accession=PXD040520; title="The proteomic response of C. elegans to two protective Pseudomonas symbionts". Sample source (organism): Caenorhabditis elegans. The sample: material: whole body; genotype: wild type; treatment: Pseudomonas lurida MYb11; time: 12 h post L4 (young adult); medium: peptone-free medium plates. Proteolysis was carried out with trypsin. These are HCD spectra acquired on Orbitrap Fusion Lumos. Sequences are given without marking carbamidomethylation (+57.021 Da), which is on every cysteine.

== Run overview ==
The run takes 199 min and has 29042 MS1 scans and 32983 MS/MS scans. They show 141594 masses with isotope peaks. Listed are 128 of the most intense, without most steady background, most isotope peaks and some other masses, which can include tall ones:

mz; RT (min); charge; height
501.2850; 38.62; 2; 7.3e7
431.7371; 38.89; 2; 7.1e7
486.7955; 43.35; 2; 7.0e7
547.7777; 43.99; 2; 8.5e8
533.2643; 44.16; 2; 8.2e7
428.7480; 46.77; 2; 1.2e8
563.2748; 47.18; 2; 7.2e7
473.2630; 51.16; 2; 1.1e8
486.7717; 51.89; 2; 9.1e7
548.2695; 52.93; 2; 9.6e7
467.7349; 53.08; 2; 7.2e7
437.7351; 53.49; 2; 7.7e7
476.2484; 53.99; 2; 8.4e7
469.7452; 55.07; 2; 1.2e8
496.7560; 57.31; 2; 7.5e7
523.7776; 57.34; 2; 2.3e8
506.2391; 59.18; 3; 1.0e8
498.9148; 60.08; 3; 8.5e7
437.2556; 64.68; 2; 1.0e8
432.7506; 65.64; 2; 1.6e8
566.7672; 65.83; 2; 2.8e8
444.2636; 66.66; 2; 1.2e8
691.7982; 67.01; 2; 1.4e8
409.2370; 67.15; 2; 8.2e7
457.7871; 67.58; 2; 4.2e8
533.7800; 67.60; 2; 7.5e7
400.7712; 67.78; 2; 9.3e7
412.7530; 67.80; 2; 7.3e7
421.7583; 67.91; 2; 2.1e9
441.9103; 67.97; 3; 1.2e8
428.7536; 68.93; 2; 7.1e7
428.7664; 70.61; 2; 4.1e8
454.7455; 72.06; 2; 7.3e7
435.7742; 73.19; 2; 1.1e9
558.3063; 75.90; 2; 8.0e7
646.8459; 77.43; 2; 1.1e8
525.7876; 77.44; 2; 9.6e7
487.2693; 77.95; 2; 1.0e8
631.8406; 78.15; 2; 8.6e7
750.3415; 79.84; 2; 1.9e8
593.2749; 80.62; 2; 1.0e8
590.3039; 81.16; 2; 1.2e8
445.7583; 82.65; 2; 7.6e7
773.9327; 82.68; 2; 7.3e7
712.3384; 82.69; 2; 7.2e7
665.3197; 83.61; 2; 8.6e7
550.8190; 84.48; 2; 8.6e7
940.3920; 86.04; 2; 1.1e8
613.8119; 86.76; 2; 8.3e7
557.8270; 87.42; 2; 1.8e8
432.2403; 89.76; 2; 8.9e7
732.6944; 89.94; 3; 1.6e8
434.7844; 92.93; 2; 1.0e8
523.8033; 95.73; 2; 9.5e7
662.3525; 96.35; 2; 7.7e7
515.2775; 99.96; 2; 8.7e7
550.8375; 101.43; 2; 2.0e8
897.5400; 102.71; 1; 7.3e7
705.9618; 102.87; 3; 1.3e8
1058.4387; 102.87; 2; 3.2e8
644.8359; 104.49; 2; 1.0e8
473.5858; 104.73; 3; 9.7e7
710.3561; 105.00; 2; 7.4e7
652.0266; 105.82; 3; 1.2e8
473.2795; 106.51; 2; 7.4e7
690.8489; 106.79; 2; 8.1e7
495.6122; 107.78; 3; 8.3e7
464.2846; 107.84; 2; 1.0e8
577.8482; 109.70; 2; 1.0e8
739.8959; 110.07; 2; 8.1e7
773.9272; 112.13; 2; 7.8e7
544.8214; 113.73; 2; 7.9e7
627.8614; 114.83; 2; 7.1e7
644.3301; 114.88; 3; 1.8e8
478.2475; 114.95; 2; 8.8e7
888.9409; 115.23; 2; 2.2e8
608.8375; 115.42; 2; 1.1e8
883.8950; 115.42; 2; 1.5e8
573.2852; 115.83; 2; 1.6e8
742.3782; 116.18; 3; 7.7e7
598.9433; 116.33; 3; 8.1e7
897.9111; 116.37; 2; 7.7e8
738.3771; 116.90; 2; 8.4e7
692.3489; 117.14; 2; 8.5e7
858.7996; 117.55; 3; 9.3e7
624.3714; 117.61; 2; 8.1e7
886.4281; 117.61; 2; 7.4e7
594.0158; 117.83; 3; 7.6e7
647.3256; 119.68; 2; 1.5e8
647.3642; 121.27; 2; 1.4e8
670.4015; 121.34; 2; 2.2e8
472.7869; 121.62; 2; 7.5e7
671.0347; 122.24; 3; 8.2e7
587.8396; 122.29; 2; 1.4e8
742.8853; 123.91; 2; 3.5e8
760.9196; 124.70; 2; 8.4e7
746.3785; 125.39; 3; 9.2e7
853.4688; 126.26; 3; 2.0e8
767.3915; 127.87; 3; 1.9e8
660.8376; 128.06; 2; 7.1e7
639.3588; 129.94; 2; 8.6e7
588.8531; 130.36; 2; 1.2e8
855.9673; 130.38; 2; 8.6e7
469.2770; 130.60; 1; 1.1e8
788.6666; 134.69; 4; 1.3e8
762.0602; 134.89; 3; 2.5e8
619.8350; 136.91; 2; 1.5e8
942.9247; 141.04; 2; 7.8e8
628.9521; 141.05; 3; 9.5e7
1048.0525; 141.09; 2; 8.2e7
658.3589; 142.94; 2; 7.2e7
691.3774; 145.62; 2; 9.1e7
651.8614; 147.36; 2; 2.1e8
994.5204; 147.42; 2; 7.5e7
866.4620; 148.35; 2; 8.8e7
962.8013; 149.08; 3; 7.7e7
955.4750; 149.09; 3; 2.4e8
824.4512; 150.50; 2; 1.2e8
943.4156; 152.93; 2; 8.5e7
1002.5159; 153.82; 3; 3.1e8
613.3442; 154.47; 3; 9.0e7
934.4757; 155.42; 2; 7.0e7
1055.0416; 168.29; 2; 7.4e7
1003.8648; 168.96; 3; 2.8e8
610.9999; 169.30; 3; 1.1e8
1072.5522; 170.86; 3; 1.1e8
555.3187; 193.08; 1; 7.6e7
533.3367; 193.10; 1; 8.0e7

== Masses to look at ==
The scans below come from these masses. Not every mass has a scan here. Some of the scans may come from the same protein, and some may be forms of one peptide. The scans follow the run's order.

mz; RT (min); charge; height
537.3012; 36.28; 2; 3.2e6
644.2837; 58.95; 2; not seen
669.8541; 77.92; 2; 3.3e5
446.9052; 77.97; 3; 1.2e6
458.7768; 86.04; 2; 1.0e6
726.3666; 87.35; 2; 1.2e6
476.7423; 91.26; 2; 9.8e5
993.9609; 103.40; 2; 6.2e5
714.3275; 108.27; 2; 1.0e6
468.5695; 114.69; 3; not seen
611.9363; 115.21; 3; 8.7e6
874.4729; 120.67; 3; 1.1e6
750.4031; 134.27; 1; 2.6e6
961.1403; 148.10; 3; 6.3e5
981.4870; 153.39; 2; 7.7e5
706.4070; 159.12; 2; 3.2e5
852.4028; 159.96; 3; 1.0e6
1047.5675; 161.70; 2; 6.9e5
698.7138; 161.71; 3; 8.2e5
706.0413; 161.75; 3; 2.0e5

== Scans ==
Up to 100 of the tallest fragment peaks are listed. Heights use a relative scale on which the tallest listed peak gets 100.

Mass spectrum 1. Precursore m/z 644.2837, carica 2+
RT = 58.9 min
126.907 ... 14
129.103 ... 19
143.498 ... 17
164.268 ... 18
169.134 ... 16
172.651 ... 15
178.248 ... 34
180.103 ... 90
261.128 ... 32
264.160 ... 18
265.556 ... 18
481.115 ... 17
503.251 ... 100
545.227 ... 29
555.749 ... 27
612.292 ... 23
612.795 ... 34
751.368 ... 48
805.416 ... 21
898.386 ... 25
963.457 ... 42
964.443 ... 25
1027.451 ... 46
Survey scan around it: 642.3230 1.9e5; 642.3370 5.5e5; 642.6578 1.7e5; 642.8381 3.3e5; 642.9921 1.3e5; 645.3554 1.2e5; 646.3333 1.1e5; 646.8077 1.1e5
Best match: IM[+15.9949]EM[+15.9949]FTPSGDK
P(correct): 90%
Source protein: PAT complex subunit CCDC47 (ccdc-47, Q23382)
What each peak is: 503.251 -> y5 | 751.368 -> y7 | 1027.451 -> y9 | 261.128 -> b2 | 129.103 -> y1-H2O | 612.292 -> prec-CH4SO^2 | 612.795 -> prec-CH4SO^2 M+1

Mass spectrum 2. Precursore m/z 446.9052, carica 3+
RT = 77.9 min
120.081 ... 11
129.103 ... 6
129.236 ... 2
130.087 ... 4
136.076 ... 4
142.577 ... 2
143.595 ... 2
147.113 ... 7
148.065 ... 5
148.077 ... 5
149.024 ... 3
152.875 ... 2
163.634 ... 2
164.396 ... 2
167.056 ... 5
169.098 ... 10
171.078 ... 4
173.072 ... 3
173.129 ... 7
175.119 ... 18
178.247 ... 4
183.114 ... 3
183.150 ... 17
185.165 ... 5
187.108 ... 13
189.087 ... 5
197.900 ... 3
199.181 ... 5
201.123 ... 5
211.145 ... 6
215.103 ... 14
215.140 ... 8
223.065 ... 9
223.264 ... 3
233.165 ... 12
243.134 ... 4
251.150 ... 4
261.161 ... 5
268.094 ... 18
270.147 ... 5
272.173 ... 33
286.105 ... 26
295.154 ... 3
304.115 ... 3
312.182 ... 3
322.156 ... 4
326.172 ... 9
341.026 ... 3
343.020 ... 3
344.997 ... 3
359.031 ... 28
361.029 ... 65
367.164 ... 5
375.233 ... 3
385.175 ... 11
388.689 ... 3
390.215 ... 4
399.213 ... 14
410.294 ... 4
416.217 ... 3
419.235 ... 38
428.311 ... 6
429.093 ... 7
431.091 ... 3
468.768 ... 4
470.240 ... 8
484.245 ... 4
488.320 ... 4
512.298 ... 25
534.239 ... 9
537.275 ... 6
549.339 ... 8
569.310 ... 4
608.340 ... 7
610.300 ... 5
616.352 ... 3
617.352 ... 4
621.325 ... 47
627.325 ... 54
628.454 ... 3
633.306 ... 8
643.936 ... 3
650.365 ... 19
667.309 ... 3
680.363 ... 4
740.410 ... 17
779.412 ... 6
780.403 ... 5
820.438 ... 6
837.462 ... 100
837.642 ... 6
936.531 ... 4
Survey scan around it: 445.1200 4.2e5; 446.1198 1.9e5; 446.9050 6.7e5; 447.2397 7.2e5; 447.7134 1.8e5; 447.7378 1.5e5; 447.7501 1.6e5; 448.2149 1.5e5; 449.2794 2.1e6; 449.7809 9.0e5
Best match: VDSTVPIDISHR
P(correct): 99%
Source protein: Probable 2-oxoadipate dehydrogenase complex component E1 homolog (ogdh-2, Q23629)
What each peak is: 175.119 -> y1 | 312.182 -> y2 | 399.213 -> y3 | 512.298 -> y4 | 627.325 -> y5 | 740.410 -> y6 | 837.462 -> y7 | 419.235 -> y7^2 | 936.531 -> y8 | 468.768 -> y8^2 | 215.103 -> b2 | 295.154 -> y2-NH3 | 610.300 -> y5-NH3 | 820.438 -> y7-NH3 | 385.175 -> b4-H2O | 484.245 -> b5-H2O | 187.108 -> a2 | 286.105 -> internal DST-H2O | 304.115 -> internal DST | 326.172 -> internal PID

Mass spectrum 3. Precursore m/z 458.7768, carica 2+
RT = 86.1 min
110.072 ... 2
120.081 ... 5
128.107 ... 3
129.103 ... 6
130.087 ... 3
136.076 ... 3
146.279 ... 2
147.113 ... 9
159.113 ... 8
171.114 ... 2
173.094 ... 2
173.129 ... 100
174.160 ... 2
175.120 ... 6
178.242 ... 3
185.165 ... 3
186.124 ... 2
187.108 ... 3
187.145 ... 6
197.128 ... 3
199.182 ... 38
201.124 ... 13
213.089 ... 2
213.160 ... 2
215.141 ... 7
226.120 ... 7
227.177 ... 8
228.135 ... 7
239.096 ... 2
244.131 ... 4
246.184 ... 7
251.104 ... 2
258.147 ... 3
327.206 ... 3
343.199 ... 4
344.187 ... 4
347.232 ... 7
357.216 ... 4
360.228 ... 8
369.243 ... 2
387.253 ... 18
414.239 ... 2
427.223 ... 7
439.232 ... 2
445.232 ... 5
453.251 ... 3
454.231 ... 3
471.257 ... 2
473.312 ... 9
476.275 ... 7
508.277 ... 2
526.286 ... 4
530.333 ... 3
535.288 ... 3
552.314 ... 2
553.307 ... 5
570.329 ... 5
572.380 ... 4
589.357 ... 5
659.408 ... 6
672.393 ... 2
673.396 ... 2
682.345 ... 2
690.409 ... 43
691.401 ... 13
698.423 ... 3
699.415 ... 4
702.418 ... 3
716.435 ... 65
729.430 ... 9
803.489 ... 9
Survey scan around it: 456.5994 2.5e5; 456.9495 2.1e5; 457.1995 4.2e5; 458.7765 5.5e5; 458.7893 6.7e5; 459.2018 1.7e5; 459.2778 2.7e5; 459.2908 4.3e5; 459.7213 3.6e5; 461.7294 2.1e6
Best match: SIGSVLNVK
P(correct): 99%
Source protein: P-type domain-containing protein (aagr-2, Q21750)
What each peak is: 147.113 -> y1 | 246.184 -> y2 | 360.228 -> y3 | 473.312 -> y4 | 572.380 -> y5 | 659.408 -> y6 | 716.435 -> y7 | 201.124 -> b2 | 258.147 -> b3 | 129.103 -> y1-H2O | 130.087 -> y1-NH3 | 343.199 -> y3-NH3 | 698.423 -> y7-H2O | 699.415 -> y7-NH3 | 173.129 -> a2 | 159.113 -> internal SV-CO | 171.114 -> internal IG | 185.165 -> internal VL-CO | 187.108 -> internal SV | 213.160 -> internal VL | 226.120 -> internal GSV-H2O | 228.135 -> internal LN | 244.131 -> internal GSV | 327.206 -> internal VLN | 357.216 -> internal IGSV | 414.239 -> internal SVLN
Looks chimeric with: LITIETVK [z=2] - 227.177 -> b2 | 347.232 -> y3 | 476.275 -> y4 | 589.357 -> y5 | 690.409 -> y6 | 803.489 -> y7

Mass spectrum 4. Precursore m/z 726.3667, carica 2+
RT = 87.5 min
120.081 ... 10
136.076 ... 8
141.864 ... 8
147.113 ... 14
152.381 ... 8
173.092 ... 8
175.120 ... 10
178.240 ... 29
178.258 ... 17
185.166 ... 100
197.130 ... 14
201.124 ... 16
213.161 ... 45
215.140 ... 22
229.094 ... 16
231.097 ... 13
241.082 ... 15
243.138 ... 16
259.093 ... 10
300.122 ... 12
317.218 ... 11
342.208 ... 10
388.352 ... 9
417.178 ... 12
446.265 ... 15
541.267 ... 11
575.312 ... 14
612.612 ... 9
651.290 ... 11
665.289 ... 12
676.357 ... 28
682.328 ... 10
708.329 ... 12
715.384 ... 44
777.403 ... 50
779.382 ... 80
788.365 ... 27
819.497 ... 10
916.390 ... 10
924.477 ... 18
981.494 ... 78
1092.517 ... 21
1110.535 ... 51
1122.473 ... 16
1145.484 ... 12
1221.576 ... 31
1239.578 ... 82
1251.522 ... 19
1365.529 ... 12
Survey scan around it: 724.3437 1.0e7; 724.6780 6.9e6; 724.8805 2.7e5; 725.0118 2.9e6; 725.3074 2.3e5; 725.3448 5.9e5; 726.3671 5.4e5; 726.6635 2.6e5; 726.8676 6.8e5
Best match: LVEEGFTTEEAVK
P(correct): 99%
Source protein: Probable 2-oxoadipate dehydrogenase complex component E1 homolog (ogdh-2, Q23629)
What each peak is: 147.113 -> y1 | 317.218 -> y3 | 446.265 -> y4 | 575.312 -> y5 | 676.357 -> y6 | 777.403 -> y7 | 924.477 -> y8 | 981.494 -> y9 | 1110.535 -> y10 | 1239.578 -> y11 | 213.161 -> b2 | 342.208 -> b3 | 1092.517 -> y10-H2O | 1221.576 -> y11-H2O | 185.166 -> a2 | 231.097 -> internal TE | 241.082 -> internal EE-H2O | 259.093 -> internal EE | 120.081 -> immonium F

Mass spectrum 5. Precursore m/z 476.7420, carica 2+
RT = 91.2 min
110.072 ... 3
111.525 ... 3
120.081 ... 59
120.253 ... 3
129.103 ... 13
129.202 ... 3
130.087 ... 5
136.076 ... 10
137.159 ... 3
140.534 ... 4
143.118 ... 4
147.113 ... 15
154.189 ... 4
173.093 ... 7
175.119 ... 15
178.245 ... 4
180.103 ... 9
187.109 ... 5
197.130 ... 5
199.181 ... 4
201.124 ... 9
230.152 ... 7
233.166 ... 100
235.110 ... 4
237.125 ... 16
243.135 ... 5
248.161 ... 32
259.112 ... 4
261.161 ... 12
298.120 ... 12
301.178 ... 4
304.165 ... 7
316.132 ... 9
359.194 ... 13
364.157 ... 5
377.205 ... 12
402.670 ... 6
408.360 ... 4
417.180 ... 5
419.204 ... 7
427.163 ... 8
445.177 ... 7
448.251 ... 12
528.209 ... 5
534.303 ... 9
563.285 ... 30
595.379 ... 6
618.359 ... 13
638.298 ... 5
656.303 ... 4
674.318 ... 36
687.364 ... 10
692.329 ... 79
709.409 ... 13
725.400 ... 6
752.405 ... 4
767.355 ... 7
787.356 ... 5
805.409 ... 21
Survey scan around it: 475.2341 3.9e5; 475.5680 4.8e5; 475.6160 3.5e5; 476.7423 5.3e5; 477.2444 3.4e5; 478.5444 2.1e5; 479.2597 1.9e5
Best match: FIEWETK
P(correct): 99%
Source protein: P-type domain-containing protein (aagr-2, Q21750)
What each peak is: 147.113 -> y1 | 248.161 -> y2 | 377.205 -> y3 | 563.285 -> y4 | 692.329 -> y5 | 805.409 -> y6 | 261.161 -> b2 | 129.103 -> y1-H2O | 130.087 -> y1-NH3 | 230.152 -> y2-H2O | 359.194 -> y3-H2O | 674.318 -> y5-H2O | 233.166 -> a2 | 243.135 -> internal IE | 298.120 -> internal EW-H2O | 316.132 -> internal EW | 417.180 -> internal WET | 427.163 -> internal EWE-H2O | 445.177 -> internal EWE | 120.081 -> immonium F

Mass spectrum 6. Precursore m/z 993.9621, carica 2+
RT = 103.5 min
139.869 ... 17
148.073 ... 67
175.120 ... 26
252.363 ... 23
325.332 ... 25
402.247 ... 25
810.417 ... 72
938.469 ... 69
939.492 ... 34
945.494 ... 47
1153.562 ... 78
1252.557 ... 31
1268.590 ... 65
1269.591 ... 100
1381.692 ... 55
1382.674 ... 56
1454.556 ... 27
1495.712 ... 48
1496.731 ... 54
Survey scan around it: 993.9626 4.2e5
Best match: DGVGYNLDSQQGSTYNLR
P(correct): 90%
Source protein: P-type domain-containing protein (aagr-2, Q21750)
What each peak is: 175.120 -> y1 | 402.247 -> y3 | 810.417 -> y7 | 938.469 -> y8 | 1153.562 -> y10 | 1268.590 -> y11 | 1381.692 -> y12 | 1495.712 -> y13 | 1269.591 -> y11 M+1

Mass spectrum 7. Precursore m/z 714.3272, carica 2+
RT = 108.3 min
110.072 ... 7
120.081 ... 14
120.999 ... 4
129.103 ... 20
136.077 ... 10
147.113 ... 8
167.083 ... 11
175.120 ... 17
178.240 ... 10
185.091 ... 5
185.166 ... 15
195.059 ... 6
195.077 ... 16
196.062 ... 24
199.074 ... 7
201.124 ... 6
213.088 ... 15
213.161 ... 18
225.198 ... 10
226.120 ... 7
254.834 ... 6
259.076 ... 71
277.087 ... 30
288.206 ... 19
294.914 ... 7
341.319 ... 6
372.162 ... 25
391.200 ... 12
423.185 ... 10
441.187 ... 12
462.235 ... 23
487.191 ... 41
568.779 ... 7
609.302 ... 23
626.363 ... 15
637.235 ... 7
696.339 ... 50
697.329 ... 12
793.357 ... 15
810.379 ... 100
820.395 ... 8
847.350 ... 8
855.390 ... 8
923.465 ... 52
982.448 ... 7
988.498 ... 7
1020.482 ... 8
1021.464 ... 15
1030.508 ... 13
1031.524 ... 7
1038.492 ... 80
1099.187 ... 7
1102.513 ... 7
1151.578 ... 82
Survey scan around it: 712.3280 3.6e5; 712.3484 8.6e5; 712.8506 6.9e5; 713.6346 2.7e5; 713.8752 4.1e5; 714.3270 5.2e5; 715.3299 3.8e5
Best match: EM[+15.9949]LDLNSFASER
P(correct): 99%
Source protein: PAT complex subunit CCDC47 (ccdc-47, Q23382)
What each peak is: 175.120 -> y1 | 391.200 -> y3 | 462.235 -> y4 | 609.302 -> y5 | 696.339 -> y6 | 810.379 -> y7 | 923.465 -> y8 | 1038.492 -> y9 | 1151.578 -> y10 | 277.087 -> b2 | 793.357 -> y7-NH3 | 1020.482 -> y9-H2O | 1021.464 -> y9-NH3 | 213.088 -> b2-CH4SO | 259.076 -> b2-H2O | 372.162 -> b3-H2O | 487.191 -> b4-H2O | 120.081 -> immonium F

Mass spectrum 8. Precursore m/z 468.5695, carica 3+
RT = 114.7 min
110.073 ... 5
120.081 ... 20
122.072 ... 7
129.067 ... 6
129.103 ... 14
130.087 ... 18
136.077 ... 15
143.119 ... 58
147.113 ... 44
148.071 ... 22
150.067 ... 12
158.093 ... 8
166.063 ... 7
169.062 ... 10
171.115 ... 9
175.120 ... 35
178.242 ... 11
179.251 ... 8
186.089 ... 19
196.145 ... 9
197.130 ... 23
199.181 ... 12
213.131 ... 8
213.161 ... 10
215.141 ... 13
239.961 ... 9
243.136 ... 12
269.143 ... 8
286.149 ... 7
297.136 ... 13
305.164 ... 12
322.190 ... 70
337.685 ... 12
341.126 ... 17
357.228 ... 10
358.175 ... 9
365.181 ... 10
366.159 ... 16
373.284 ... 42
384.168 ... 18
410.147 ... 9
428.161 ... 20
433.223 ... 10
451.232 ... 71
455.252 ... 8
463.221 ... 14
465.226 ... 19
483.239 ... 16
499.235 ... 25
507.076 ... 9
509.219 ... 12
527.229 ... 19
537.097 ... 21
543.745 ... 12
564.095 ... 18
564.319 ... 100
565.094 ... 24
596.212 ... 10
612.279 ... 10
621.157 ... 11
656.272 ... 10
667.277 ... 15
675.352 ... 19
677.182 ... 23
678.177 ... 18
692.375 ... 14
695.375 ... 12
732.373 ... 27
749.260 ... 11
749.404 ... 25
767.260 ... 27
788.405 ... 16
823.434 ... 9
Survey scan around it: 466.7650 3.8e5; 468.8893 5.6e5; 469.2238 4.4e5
Best match: no peptide assigned

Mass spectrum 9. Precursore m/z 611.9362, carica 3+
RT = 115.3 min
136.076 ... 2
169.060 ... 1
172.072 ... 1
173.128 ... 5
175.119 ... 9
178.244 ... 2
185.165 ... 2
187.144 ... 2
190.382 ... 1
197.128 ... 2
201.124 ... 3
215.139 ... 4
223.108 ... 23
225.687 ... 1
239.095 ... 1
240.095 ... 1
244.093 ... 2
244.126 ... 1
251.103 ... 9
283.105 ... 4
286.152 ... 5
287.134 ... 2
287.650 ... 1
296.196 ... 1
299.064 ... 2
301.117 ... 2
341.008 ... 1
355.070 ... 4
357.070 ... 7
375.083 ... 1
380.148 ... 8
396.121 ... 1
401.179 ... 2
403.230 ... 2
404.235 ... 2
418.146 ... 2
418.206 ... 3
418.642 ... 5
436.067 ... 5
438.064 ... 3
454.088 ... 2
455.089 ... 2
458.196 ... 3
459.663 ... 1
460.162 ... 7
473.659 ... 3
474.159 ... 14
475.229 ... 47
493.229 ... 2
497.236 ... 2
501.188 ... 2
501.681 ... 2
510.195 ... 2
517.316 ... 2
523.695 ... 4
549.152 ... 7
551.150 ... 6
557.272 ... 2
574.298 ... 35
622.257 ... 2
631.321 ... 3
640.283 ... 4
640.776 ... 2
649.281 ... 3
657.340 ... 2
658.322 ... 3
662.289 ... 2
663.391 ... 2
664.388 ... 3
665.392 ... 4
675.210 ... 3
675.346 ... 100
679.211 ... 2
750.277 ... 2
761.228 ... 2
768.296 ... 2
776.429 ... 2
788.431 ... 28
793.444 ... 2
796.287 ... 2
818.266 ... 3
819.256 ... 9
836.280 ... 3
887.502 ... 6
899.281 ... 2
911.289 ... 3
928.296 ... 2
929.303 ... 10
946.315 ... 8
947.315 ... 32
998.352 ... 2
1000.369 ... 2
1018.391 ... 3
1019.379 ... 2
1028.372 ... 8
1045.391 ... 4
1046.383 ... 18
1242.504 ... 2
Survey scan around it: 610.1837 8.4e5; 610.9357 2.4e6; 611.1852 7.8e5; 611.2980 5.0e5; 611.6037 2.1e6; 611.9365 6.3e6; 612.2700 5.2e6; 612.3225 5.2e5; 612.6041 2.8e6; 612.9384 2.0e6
Best match: not identified

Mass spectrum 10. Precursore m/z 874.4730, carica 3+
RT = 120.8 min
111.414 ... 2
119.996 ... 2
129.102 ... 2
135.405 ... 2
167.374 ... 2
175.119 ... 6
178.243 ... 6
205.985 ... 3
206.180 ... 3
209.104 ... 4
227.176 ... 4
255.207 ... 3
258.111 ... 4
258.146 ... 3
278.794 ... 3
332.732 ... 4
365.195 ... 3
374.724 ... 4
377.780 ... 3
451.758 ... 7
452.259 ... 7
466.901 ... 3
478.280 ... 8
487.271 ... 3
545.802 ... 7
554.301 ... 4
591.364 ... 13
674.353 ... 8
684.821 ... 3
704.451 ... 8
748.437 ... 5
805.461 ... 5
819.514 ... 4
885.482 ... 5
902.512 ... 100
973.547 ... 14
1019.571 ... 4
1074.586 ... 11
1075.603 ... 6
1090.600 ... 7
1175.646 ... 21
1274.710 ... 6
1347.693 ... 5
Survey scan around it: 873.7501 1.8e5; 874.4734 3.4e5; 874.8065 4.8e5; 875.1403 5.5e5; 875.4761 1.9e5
Best match: AHGVLIINSNAQEVTTAPGPSLIYR
P(correct): 99%
Source protein: P-type domain-containing protein (aagr-2, Q21750)
What each peak is: 175.119 -> y1 | 748.437 -> y6 | 374.724 -> y6^2 | 805.461 -> y7 | 902.512 -> y8 | 451.758 -> y8^2 | 973.547 -> y9 | 487.271 -> y9^2 | 1074.586 -> y10 | 1175.646 -> y11 | 1274.710 -> y12 | 209.104 -> b2 | 365.195 -> b4 | 478.280 -> b5 | 591.364 -> b6 | 704.451 -> b7 | 1019.571 -> b10 | 1090.600 -> b11 | 545.802 -> b11^2 | 1347.693 -> b13 | 674.353 -> b13^2 | 885.482 -> y8-NH3 | 227.176 -> internal LI | 258.111 -> internal QE | 452.259 -> y8^2 M+1

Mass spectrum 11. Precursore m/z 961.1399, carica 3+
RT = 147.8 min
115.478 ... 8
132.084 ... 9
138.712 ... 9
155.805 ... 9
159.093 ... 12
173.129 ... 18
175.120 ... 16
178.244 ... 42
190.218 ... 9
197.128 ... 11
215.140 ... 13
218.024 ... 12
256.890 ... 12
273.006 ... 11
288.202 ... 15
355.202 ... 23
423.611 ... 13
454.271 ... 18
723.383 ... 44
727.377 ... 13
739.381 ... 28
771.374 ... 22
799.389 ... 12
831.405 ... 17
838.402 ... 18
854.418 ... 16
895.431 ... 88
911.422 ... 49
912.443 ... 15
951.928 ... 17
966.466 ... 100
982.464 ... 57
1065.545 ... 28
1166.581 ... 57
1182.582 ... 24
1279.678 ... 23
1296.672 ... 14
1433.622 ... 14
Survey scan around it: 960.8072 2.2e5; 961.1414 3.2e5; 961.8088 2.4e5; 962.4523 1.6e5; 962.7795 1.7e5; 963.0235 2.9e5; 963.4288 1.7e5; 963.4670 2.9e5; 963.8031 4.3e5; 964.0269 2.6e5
Best match: unknown

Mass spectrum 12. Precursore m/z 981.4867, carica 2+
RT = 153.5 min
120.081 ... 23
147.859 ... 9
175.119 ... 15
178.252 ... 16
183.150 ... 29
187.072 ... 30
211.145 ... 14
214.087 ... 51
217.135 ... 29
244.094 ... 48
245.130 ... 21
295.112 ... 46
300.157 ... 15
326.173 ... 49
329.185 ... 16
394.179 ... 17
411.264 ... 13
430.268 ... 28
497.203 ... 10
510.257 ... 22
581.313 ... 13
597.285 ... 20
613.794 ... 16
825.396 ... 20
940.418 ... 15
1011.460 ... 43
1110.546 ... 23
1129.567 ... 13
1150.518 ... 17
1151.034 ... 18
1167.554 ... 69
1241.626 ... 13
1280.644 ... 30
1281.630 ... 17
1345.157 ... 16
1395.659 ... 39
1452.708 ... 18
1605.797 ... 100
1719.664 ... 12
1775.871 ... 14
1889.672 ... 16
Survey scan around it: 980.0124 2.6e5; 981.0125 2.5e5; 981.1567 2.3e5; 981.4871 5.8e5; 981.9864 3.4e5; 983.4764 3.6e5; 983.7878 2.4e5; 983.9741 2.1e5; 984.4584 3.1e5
Best match: DAGIPIDIGVADIDYMQR
P(correct): 99%
Source protein: P-type domain-containing protein (aagr-2, Q21750)
What each peak is: 175.119 -> y1 | 597.285 -> y4 | 825.396 -> y6 | 940.418 -> y7 | 1011.460 -> y8 | 1110.546 -> y9 | 1167.554 -> y10 | 1280.644 -> y11 | 1395.659 -> y12 | 1605.797 -> y14 | 187.072 -> b2 | 244.094 -> b3 | 1150.518 -> y10-NH3 | 183.150 -> internal IP-CO | 211.145 -> internal IP | 295.112 -> internal YM | 300.157 -> internal ADI | 326.173 -> internal PID

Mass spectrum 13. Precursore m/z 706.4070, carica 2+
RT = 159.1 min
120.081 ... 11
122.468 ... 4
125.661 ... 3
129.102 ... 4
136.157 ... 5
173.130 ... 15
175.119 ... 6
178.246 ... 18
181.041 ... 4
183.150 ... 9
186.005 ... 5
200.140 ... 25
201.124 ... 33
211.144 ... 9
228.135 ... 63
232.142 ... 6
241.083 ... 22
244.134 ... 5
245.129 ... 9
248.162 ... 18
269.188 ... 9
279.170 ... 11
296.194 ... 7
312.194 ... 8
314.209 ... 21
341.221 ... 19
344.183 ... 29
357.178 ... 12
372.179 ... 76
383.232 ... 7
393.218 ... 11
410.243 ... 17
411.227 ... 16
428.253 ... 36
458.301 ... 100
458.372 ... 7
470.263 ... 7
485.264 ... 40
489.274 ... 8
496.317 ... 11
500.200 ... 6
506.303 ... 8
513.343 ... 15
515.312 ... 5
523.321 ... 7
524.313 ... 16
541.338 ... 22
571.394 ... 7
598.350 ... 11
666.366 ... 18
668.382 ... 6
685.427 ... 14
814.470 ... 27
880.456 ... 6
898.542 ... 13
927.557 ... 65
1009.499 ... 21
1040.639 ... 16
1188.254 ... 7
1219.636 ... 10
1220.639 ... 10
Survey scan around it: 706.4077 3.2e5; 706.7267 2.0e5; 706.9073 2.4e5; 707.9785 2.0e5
Best match: [+42.0106]-TDLIIENIPLTK
P(correct): 99%
Source protein: CHK kinase-like domain-containing protein (C29F7.2, O17621)
What each peak is: 248.162 -> y2 | 458.301 -> y4 | 685.427 -> y6 | 814.470 -> y7 | 927.557 -> y8 | 1040.639 -> y9 | 372.179 -> b3 | 485.264 -> b4 | 598.350 -> b5 | 129.102 -> y1-H2O | 241.083 -> b2-H2O | 344.183 -> a3 | 183.150 -> internal IP-CO | 200.140 -> internal NI-CO | 211.144 -> internal IP | 228.135 -> internal NI | 312.194 -> internal PLT | 357.178 -> internal IEN | 470.263 -> internal IIEN

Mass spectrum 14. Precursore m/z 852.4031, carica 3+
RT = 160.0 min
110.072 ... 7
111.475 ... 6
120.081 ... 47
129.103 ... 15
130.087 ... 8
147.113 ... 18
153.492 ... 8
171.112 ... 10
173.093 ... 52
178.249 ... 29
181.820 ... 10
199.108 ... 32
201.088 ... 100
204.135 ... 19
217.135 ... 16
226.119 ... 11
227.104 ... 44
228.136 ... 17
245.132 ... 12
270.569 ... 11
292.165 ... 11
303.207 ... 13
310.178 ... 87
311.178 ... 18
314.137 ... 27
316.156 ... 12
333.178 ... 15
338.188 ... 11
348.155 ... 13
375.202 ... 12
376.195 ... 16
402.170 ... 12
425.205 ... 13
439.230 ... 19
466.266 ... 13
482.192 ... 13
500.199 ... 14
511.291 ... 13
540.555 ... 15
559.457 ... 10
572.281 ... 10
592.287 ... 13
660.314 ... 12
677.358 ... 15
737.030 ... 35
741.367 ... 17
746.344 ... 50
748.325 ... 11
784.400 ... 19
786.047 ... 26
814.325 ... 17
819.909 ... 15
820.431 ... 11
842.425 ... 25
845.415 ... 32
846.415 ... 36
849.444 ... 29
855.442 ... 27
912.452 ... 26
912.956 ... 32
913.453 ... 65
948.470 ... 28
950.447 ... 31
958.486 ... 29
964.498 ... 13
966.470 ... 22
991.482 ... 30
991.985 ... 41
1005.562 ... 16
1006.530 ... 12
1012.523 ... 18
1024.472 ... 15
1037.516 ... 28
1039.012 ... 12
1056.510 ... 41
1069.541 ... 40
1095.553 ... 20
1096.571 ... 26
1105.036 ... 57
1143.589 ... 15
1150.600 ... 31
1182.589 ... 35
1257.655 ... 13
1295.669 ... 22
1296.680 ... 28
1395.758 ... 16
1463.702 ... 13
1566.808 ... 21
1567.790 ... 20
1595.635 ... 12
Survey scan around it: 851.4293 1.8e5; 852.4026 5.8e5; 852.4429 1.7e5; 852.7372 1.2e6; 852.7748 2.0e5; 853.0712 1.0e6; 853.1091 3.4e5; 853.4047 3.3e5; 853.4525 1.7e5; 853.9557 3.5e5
Best match: AEFPESADAAGDVLSHLVSSFDYK
P(correct): 99%
Source protein: Probable 2-oxoadipate dehydrogenase complex component E1 homolog (ogdh-2, Q23629)
What each peak is: 147.113 -> y1 | 310.178 -> y2 | 425.205 -> y3 | 572.281 -> y4 | 746.344 -> y6 | 845.415 -> y7 | 958.486 -> y8 | 1095.553 -> y9 | 1182.589 -> y10 | 1295.669 -> y11 | 1566.808 -> y14 | 912.452 -> y17^2 | 991.482 -> y19^2 | 201.088 -> b2 | 348.155 -> b3 | 129.103 -> y1-H2O | 130.087 -> y1-NH3 | 292.165 -> y2-H2O | 173.093 -> a2 | 846.415 -> prec-H2O^3 | 314.137 -> internal PES | 500.199 -> internal PESAD | 110.072 -> immonium H | 120.081 -> immonium F | 912.956 -> y17^2 M+1 | 913.453 -> y17^2 M+2 | 991.985 -> y19^2 M+1 | 1296.680 -> y11 M+1

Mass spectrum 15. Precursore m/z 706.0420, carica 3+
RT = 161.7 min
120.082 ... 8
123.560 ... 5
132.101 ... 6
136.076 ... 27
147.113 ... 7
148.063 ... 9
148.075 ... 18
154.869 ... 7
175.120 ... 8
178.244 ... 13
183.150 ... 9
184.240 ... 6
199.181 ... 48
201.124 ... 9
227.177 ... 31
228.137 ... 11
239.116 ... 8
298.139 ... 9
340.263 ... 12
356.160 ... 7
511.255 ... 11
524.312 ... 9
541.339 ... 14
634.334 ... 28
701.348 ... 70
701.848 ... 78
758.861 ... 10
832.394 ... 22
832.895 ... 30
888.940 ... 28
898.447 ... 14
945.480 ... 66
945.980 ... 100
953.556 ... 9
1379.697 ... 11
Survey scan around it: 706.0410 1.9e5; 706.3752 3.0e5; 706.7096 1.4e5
Best match: LILIFDPAIEATYPSFQR plus a sodium ion in place of a proton (+21.982 Da), site not determined
P(correct): 40%
Source protein: P-type domain-containing protein (aagr-2, Q21750), if the peptide is right
What each peak is: 175.120 -> y1 | 634.334 -> y5 | 898.447 -> y7 | 701.348 -> y12^2 | 758.861 -> y13^2 | 832.394 -> y14^2 | 888.940 -> y15^2 | 945.480 -> y16^2 | 227.177 -> b2 | 340.263 -> b3 | 199.181 -> a2 | 120.082 -> immonium F | 136.076 -> immonium Y | 701.848 -> y12^2 M+1 | 832.895 -> y14^2 M+1 | 945.980 -> y16^2 M+1

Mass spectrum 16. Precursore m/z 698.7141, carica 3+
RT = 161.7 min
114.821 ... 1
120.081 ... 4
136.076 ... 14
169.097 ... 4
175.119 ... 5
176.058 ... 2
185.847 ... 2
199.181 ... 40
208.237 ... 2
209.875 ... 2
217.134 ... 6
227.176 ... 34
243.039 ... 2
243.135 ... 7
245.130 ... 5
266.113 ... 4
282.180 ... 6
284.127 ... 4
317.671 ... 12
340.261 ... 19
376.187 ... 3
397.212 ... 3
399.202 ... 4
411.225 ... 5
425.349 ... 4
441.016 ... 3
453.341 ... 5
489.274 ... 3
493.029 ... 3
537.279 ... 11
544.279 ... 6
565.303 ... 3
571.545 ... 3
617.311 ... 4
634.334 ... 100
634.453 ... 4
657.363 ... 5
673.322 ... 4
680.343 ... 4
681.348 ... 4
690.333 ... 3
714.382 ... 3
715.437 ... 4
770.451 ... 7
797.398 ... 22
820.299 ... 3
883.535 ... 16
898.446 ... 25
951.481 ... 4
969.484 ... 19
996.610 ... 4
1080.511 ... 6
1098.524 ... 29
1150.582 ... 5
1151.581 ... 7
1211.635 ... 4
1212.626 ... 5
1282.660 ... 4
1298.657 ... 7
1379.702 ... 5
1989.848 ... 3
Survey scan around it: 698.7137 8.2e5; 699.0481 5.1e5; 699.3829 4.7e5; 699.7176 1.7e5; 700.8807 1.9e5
Best match: LILIFDPAIEATYPSFQR
P(correct): 99%
Source protein: P-type domain-containing protein (aagr-2, Q21750)
What each peak is: 175.119 -> y1 | 537.279 -> y4 | 634.334 -> y5 | 317.671 -> y5^2 | 797.398 -> y6 | 399.202 -> y6^2 | 898.446 -> y7 | 969.484 -> y8 | 1098.524 -> y9 | 1282.660 -> y11 | 1379.702 -> y12 | 227.176 -> b2 | 340.261 -> b3 | 453.341 -> b4 | 715.437 -> b6 | 883.535 -> b8 | 996.610 -> b9 | 617.311 -> y5-NH3 | 951.481 -> y8-H2O | 1080.511 -> y9-H2O | 681.348 -> y12-H2O^2 | 199.181 -> a2 | 425.349 -> a4 | 169.097 -> internal PA | 243.135 -> internal IE | 282.180 -> internal PAI | 284.127 -> internal DPA | 376.187 -> internal IFD | 397.212 -> internal DPAI | 411.225 -> internal PAIE | 489.274 -> internal LIFD | 120.081 -> immonium F | 136.076 -> immonium Y

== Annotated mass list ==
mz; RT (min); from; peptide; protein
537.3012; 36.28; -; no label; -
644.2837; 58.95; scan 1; IM[+15.9949]EM[+15.9949]FTPSGDK; ccdc-47
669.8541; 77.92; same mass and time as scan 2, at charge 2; VDSTVPIDISHR; ogdh-2
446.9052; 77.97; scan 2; VDSTVPIDISHR; ogdh-2
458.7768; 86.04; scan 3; SIGSVLNVK; aagr-2
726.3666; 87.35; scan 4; LVEEGFTTEEAVK; ogdh-2
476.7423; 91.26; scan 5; FIEWETK; aagr-2
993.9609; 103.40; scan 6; DGVGYNLDSQQGSTYNLR; aagr-2
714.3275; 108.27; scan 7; EM[+15.9949]LDLNSFASER; ccdc-47
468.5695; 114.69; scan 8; no label; -
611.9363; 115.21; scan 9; no label; -
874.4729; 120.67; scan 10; AHGVLIINSNAQEVTTAPGPSLIYR; aagr-2
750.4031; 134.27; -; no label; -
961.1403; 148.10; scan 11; no label; -
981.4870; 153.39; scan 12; DAGIPIDIGVADIDYMQR; aagr-2
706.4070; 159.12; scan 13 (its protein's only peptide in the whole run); [+42.0106]-TDLIIENIPLTK; C29F7.2 (rests on one peptide)
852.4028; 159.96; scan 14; AEFPESADAAGDVLSHLVSSFDYK; ogdh-2
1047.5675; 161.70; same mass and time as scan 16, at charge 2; LILIFDPAIEATYPSFQR; aagr-2
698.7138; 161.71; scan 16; LILIFDPAIEATYPSFQR; aagr-2
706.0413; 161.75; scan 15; LILIFDPAIEATYPSFQR and a sodium ion in place of a proton (+21.982 Da), position not fixed by the fragments (only a guess); aagr-2, if the peptide is right

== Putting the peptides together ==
- Scans 1 and 7: 2 peptides of PAT complex subunit CCDC47 (ccdc-47, Q23382). These scans cover residues 202-212 and 244-255 of its 442 residues.
- Scans 2, 4 and 14: 3 peptides of Probable 2-oxoadipate dehydrogenase complex component E1 homolog (ogdh-2, Q23629). These scans cover residues 239-262, 456-468 and 485-496 of its 911 residues.
- Scans 3, 5, 6, 10, 12 and 16: 6 peptides of P-type domain-containing protein (aagr-2, Q21750). These scans cover residues 58-75, 97-105, 235-259, 321-338, 365-382 and 390-396 of its 955 residues. Scan 15 may belong here too.